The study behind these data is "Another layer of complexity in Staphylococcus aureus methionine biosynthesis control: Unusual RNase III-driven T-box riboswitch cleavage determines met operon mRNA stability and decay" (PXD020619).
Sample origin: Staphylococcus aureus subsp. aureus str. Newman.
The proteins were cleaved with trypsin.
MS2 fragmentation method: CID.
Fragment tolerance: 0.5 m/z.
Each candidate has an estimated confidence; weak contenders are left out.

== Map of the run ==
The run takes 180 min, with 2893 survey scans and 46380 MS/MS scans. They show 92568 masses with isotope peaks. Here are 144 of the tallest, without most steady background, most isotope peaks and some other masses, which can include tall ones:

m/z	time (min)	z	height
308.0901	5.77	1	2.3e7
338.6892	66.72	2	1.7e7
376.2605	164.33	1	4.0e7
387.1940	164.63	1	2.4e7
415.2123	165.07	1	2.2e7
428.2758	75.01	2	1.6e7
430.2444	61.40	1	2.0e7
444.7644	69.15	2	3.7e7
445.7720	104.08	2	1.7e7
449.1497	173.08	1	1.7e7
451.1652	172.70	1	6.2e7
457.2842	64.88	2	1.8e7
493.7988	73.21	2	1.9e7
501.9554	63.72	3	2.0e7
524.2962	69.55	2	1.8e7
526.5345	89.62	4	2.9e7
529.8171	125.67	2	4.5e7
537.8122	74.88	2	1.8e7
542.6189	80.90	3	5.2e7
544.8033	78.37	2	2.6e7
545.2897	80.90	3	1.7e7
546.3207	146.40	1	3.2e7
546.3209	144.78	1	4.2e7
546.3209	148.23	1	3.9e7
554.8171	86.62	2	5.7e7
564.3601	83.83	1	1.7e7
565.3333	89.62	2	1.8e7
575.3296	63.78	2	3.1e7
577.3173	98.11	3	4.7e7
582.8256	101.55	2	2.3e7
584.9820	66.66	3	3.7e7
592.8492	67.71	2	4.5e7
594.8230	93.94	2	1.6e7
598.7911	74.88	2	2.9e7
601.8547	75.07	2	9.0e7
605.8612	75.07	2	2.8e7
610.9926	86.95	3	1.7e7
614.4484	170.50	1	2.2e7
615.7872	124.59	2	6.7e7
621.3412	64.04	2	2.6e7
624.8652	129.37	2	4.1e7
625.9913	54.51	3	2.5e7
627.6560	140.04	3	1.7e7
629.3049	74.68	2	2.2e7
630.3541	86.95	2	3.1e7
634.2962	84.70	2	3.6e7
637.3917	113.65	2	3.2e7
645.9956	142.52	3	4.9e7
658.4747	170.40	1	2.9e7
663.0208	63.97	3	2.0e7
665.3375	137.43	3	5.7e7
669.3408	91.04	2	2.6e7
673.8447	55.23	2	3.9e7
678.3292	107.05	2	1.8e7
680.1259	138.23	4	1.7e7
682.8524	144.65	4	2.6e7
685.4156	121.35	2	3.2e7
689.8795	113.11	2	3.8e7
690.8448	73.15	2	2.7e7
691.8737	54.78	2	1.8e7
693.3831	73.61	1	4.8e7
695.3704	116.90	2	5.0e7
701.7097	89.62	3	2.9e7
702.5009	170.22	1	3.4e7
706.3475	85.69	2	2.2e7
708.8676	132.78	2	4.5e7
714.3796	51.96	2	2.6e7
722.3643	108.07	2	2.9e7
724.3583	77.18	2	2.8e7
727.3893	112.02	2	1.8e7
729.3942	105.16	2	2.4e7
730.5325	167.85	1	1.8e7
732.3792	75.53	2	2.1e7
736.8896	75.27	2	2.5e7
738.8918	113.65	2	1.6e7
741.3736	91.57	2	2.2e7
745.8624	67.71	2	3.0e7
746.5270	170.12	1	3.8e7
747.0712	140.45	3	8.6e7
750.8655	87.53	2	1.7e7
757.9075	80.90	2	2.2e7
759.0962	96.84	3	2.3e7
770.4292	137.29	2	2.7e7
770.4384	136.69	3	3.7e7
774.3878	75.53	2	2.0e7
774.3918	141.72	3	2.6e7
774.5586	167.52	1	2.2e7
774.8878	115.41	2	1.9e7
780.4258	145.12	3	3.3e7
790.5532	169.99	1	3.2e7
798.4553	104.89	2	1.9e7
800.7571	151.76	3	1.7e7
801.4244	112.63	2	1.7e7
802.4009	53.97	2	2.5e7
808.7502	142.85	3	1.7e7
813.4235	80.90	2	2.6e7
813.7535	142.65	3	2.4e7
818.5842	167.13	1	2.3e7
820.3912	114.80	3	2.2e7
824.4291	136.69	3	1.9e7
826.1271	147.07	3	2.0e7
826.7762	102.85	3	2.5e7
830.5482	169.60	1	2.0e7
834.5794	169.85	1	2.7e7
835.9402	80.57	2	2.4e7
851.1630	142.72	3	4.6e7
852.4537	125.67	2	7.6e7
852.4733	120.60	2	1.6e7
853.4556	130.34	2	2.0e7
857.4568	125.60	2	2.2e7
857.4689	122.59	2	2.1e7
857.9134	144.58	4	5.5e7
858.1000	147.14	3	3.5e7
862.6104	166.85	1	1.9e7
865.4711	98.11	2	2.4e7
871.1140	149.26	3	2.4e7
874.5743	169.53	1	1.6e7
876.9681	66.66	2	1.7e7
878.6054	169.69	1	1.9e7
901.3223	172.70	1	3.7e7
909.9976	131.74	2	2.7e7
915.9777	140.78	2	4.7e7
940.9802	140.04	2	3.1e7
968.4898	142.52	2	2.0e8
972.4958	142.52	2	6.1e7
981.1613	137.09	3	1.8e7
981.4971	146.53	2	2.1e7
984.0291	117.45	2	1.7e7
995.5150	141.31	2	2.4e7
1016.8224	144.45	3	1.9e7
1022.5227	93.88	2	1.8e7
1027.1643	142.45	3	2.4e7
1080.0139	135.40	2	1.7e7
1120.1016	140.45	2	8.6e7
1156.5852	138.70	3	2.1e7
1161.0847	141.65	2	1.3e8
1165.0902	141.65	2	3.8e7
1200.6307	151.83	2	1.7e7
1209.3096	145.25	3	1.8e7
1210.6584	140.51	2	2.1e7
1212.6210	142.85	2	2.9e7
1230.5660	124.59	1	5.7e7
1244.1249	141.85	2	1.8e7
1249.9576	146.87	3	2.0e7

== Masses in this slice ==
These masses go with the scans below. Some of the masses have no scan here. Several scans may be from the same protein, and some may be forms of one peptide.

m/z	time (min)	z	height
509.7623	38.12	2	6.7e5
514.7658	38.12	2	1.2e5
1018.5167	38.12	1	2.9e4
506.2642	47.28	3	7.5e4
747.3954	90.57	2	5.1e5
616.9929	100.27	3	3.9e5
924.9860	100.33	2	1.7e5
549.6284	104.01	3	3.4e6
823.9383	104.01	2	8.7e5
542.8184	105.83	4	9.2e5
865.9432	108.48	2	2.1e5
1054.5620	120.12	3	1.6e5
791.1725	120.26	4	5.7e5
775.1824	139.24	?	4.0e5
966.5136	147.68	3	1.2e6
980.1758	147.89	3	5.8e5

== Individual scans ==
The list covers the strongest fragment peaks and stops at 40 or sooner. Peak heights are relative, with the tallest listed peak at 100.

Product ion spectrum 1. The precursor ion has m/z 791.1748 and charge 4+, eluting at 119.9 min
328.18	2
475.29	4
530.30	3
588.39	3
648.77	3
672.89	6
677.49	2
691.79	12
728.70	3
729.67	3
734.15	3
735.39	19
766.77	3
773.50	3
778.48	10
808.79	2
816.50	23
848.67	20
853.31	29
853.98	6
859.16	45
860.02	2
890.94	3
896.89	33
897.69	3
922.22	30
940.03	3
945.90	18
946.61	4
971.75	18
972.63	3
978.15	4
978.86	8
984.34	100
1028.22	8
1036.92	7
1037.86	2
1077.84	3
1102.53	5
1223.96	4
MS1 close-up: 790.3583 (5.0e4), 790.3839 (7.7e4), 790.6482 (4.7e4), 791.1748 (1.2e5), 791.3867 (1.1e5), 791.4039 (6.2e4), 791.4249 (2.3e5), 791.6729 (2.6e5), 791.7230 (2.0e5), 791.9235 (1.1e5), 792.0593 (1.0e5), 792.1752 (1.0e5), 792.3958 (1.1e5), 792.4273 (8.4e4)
Fragment ions: y27³⁺ = 984.34 | y24³⁺ = 859.16 | y25³⁺ = 896.89 | y17²⁺ = 922.22 | y23³⁺ = 816.50 | y21³⁺ = 735.39 | y26³⁺ = 945.90 | y20³⁺ = 691.79 | y22³⁺ = 778.48 | y20²⁺ = 1036.92 | b4 = 475.29 | y23²⁺ = 1223.96 | b5 = 588.39 | b3 = 328.18 | y15²⁺ = 808.79
Call: VIDFLQNEMGATNIRFPETSGIGIKPVSK
Confidence: 0.90

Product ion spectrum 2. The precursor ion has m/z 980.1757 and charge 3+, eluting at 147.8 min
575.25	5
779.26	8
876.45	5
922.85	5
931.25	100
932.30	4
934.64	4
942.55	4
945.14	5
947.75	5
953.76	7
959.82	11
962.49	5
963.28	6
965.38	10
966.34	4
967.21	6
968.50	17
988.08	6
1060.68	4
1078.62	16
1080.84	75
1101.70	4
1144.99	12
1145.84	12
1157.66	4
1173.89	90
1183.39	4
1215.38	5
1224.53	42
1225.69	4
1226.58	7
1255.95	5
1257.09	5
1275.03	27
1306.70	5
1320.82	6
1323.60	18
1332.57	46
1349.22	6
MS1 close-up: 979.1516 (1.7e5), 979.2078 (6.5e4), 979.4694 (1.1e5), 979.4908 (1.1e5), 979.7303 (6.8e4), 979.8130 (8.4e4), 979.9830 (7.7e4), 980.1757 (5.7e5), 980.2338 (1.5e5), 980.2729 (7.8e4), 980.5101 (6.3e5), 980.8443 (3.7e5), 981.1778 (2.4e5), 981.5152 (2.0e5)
Fragment ions: y16²⁺ = 931.25 | y20²⁺ = 1173.89 | y18²⁺ = 1080.84 | y23²⁺ = 1332.57 | y21²⁺ = 1224.53 | y22²⁺ = 1275.03 | y23-H2O²⁺ or y23-NH3²⁺ = 1323.60 | b9 = 1078.62 | y19²⁺ = 1144.99 | b8 = 965.38 | b7 = 779.26 | b5-H2O = 575.25 | b8+i = 966.34
Call: [+57.0215]-AFDTTGEWLPQETLDTIKEYLIAVK
Confidence: 0.35
Competing matches: something unlisted 0.65

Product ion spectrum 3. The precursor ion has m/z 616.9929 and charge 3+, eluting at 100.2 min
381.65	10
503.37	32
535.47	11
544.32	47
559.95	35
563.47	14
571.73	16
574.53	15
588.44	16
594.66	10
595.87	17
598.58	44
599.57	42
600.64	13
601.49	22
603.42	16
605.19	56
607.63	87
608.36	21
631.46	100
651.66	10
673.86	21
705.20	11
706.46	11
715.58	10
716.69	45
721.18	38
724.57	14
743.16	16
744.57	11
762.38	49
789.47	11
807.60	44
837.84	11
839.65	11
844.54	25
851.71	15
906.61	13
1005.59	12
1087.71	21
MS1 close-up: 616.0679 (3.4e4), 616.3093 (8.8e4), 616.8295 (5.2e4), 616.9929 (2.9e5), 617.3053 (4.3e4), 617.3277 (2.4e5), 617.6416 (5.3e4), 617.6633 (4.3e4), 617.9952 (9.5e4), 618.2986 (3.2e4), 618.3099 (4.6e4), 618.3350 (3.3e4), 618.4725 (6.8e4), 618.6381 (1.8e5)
Fragment ions: y6 = 631.46 | y7 = 762.38 | b9²⁺ = 544.32 | y4 = 503.37 | b7 = 844.54 | b12²⁺ = 673.86 | b9 = 1087.71 | b5 = 603.42 | y5 = 574.53 | b13²⁺ = 724.57 | y9 = 1005.59 | b9-H2O²⁺ = 535.47 | b13-H2O²⁺ = 715.58
Call: KVIDFLQNEMGATNIR
Confidence: 0.99

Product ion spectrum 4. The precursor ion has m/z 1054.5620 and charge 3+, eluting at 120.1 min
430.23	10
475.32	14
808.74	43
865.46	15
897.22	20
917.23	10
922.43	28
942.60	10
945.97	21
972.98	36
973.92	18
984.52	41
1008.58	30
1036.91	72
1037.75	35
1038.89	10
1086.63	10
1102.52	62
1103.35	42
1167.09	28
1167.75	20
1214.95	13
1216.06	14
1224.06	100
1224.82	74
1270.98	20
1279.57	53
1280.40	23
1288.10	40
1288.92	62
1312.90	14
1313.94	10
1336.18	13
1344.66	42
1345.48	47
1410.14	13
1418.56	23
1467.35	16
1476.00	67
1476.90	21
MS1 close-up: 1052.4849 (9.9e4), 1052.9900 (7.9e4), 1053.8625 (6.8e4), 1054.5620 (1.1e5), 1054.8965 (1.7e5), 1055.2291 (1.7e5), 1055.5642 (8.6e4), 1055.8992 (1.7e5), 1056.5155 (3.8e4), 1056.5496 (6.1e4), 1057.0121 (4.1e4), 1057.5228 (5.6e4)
The same neutral mass as scan 1, at another charge and at about the same time. Recurring here: scan 1's b4, y15²⁺, y17²⁺, y20²⁺ and y23²⁺.
Fragment ions: y23²⁺ = 1224.06 | y20²⁺ = 1036.91 | y21²⁺ = 1102.52 | y15²⁺ = 808.74 | y25²⁺ = 1344.66 | y24²⁺ = 1288.10 | y18²⁺ = 972.98 | y22²⁺ = 1167.09 | y17²⁺ = 922.43 | y16²⁺ = 865.46 | y13 = 1312.90 | b4 = 475.32 | y11 = 1086.63 | y13+i = 1313.94 | y4 = 430.23 | b8-NH3 = 942.60
Call: VIDFLQNEMGATNIRFPETSGIGIKPVSK
Confidence: 0.99

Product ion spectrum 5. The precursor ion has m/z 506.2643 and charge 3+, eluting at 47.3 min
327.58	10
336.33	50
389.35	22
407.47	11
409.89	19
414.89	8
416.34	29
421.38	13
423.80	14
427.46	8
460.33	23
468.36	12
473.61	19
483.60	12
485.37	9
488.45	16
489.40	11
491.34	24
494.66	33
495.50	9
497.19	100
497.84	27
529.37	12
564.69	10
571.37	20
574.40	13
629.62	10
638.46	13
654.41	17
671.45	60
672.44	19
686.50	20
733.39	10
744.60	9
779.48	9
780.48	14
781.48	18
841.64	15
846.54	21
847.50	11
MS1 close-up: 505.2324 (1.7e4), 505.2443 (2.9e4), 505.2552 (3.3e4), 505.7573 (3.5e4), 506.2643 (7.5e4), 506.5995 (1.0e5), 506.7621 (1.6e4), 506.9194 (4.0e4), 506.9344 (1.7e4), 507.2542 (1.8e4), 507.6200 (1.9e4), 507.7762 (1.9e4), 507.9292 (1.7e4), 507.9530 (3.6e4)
Fragment ions: y6 = 671.45 | y6²⁺ = 336.33 | y7²⁺ = 416.34 | y4 = 460.33 | y3 = 389.35 | b7 = 846.54 | b6 = 686.50 | b5 = 571.37 | y6+i = 672.44 | b7²⁺ = 423.80 | y5 = 574.40 | y11²⁺ = 638.46 | b9²⁺ = 529.37 | b7+i = 847.50 | b7-H2O²⁺ = 414.89
Call: IKDTIDC[+57.0215]PNATIR
Confidence: 0.99

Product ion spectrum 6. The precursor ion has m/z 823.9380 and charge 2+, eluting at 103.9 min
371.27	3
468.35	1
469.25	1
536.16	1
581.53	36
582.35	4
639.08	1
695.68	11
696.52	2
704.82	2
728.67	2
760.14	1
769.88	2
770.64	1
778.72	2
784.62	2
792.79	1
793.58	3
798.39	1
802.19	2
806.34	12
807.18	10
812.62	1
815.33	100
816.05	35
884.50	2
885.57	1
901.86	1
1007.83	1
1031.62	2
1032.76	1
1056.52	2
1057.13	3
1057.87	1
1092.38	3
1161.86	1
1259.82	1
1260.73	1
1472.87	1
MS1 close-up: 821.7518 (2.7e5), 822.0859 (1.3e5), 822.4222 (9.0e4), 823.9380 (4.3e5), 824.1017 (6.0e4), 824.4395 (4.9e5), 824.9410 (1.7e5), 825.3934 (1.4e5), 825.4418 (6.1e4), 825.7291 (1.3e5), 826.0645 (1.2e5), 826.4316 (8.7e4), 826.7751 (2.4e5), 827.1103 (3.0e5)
Fragment ions: precursor-H2O²⁺ = 815.33 | y9²⁺ = 581.53 | y11²⁺ = 695.68 | y7-NH3 = 884.50 | y8-NH3 = 1031.62 | y8-NH3+i = 1032.76 | y7-NH3+i = 885.57
Call: QELDLFTC[+57.0215]LRPVR
Confidence: 0.99

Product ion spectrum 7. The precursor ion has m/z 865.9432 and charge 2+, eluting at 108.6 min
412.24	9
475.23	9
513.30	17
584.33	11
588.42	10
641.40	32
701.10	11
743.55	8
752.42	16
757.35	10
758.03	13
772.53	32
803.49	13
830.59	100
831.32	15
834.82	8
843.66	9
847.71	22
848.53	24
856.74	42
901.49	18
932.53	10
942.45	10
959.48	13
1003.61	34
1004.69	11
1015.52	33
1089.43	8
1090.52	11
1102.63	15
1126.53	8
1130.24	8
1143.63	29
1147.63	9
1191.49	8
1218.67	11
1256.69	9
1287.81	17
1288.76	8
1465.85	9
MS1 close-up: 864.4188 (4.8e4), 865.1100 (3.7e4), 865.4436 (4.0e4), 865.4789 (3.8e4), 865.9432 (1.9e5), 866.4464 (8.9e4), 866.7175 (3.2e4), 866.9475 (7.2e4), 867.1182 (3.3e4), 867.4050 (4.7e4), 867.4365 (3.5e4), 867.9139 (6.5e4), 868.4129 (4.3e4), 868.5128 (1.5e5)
Fragment ions: b7 = 830.59 | precursor-H2O²⁺ = 856.74 | y9 = 1015.52 | y7 = 772.53 | y6 = 641.40 | y10 = 1143.63 | y8 = 901.49 | y4 = 513.30 | b8 = 959.48 | b9 = 1090.52 | y5 = 584.33 | b11 = 1218.67 | b8-NH3 = 942.45 | b5 = 588.42 | y11 = 1256.69 | b4 = 475.23 | b10 = 1147.63 | y3 = 412.24 | y10-NH3 = 1126.53
Call: VIDFLQNEMGATNIR[+10.0083]
Confidence: 0.99

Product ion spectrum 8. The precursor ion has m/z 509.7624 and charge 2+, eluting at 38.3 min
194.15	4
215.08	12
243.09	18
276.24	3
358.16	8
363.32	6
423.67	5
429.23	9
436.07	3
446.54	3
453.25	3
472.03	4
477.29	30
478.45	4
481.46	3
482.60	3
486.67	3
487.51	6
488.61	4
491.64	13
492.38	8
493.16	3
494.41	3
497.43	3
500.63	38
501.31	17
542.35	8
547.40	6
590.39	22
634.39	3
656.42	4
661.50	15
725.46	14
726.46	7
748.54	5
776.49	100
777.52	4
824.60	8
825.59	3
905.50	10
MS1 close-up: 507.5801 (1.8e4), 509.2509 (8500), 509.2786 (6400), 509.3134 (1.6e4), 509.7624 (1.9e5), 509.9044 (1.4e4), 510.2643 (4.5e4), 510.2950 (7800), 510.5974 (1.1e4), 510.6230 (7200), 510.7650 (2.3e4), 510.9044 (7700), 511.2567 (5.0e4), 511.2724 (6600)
Fragment ions: y7 = 776.49 | precursor-H2O²⁺ = 500.63 | y4 = 477.29 | y5 = 590.39 | b2 = 243.09 | y6 = 661.50 | b7-H2O = 725.46 | a2 = 215.08 | y8 = 905.50 | b4 = 429.23 | b3 = 358.16 | b5 = 542.35 | y3 = 363.32 | y4+i = 478.45 | b6 = 656.42 | y7+i = 777.52 | y2 = 276.24 | y8²⁺ = 453.25
Call: IEDALNSTR
Confidence: 0.99

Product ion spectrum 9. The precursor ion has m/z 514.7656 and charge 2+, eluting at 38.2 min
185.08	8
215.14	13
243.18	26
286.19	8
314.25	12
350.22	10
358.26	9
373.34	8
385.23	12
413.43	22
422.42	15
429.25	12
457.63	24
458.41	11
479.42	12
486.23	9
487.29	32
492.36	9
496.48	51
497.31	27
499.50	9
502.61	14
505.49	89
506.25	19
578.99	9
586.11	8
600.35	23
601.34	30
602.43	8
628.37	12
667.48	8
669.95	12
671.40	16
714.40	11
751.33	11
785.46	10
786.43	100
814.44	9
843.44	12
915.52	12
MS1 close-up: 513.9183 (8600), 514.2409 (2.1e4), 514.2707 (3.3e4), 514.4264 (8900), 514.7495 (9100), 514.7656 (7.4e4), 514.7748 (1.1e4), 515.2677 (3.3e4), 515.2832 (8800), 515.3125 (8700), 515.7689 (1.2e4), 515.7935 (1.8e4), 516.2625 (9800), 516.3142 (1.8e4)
Against scan 8, the neutral mass is about 10.01 Da heavier. Shared peaks include that scan's b2, b3 and b4. Moved by the same mass: scan 8's y2 to 286.19, y3 to 373.34, y4 to 487.29, y5 to 600.35, y6 to 671.40.
Fragment ions: y7 = 786.43 | precursor-H2O²⁺ = 505.49 | y4 = 487.29 | b2 = 243.18 | y5 = 600.35 | y6 = 671.40 | a2 = 215.14 | b4 = 429.25 | y8 = 915.52 | a6 = 628.37 | b3 = 358.26 | y3 = 373.34 | y2 = 286.19 | y1 = 185.08
Call: IEDALNSTR[+10.0083]
Confidence: 0.99

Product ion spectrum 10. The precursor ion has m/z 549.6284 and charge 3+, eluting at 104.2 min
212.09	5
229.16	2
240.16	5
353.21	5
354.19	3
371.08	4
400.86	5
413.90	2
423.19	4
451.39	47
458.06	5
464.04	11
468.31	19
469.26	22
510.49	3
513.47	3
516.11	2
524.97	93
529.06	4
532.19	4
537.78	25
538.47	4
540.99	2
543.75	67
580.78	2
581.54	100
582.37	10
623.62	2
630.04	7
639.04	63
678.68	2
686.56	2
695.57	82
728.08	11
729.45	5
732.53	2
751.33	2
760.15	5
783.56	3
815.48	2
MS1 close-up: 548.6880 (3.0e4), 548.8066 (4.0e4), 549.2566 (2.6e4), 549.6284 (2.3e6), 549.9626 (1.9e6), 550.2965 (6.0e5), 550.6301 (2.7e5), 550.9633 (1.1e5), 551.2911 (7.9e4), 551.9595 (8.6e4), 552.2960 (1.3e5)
Fragment ions: y9²⁺ = 581.54 | y8²⁺ = 524.97 | y11²⁺ = 695.57 | precursor-H2O³⁺ = 543.75 | y10²⁺ or b10²⁺ = 639.04 | y7²⁺ = 451.39 | b4-NH3 = 469.26 | b4-H2O = 468.31 | y11³⁺ = 464.04 | b12-H2O²⁺ = 728.08 | y12²⁺ = 760.15 | y6²⁺ = 400.86 | b2-H2O = 240.16
Call: QELDLFTC[+57.0215]LRPVR
Confidence: 0.99

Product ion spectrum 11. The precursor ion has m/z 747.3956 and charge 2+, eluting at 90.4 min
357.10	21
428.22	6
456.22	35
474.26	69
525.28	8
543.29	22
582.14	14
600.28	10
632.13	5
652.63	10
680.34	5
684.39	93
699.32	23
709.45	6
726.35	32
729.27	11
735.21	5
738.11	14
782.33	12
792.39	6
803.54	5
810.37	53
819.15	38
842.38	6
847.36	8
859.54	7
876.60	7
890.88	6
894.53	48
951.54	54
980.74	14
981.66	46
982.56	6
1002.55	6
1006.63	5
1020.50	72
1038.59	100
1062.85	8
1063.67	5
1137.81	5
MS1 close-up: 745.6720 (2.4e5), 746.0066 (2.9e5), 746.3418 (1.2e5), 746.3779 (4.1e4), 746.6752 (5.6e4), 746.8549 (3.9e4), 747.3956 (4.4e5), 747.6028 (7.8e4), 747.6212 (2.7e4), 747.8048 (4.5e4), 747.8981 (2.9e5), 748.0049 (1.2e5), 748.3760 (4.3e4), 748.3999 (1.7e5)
Fragment ions: y10 = 1038.59 | y6 = 684.39 | b11 = 1020.50 | y4 = 474.26 | y9 = 951.54 | b9 = 810.37 | y8 = 894.53 | b5 = 456.22 | b6 = 543.29 | b4 = 357.10 | b7-H2O = 582.14 | a9 = 782.33 | b7 = 600.28 | b6-H2O = 525.28 | y8-H2O = 876.60 | a5 = 428.22 | b9-H2O = 792.39 | b11-H2O = 1002.55 | b8-NH3 = 680.34
Call: [+26.0157]-SGADVSGPIPLPTEK
Confidence: 0.40
Competing matches: something unlisted 0.60

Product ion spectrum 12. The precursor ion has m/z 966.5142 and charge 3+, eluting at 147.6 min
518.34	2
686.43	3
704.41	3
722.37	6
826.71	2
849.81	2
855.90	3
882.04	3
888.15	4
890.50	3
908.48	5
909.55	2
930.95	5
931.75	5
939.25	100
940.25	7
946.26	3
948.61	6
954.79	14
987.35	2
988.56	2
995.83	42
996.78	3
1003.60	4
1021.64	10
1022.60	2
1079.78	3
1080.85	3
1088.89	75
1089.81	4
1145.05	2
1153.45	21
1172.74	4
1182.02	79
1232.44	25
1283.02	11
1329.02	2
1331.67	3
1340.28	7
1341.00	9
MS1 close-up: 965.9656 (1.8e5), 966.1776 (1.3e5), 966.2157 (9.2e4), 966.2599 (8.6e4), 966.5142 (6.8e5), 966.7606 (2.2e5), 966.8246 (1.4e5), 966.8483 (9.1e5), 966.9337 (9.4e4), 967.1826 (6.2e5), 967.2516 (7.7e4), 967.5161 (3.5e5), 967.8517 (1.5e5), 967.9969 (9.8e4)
Fragment ions: y16²⁺ = 939.25 | y20²⁺ = 1182.02 | y18²⁺ = 1088.89 | y17²⁺ = 995.83 | y21²⁺ = 1232.44 | y19²⁺ = 1153.45 | y22²⁺ = 1283.02 | b9 = 1021.64 | y23²⁺ = 1340.28 | b7 = 722.37 | b8 = 908.48 | b9-H2O = 1003.60 | b7-H2O = 704.41 | b9+i = 1022.60 | b8+i = 909.55 | b5-H2O = 518.34
Call: AFDTTGEWLPQETLDTIK[+8.0142]EYLIAVK[+8.0142]
Confidence: 0.90

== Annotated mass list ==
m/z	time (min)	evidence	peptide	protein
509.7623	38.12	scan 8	IEDALNSTR	groEL
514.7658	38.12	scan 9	IEDALNSTR[+10.0083]	groEL
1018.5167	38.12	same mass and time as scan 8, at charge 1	IEDALNSTR	groEL
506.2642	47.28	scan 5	IKDTIDC[+57.0215]PNATIR	Aromatic amino acid beta-eliminating lyase (A0A0H3K8H1)
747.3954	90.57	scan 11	[+26.0157]-SGADVSGPIPLPTEK (only a guess)	rpsJ, if the peptide is right
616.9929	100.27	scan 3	KVIDFLQNEMGATNIR	icd
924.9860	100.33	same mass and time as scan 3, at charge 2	KVIDFLQNEMGATNIR	icd
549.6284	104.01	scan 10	QELDLFTC[+57.0215]LRPVR	icd
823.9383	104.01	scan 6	QELDLFTC[+57.0215]LRPVR	icd
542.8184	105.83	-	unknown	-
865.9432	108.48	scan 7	VIDFLQNEMGATNIR[+10.0083]	icd
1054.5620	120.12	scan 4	VIDFLQNEMGATNIRFPETSGIGIKPVSK	icd
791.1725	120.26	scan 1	VIDFLQNEMGATNIRFPETSGIGIKPVSK	icd
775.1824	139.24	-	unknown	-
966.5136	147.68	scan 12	AFDTTGEWLPQETLDTIK[+8.0142]EYLIAVK[+8.0142]	icd
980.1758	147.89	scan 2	[+57.0215]-AFDTTGEWLPQETLDTIKEYLIAVK (only a guess)	icd, if the peptide is right

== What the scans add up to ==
- Scans 1, 3, 4, 6, 7, 10 and 12: 5 peptides of Isocitrate dehydrogenase [NADP] (icd, P65099). These scans cover residues 66-90, 110-122 and 164-193 of its 422 residues. Scan 2 may belong here too.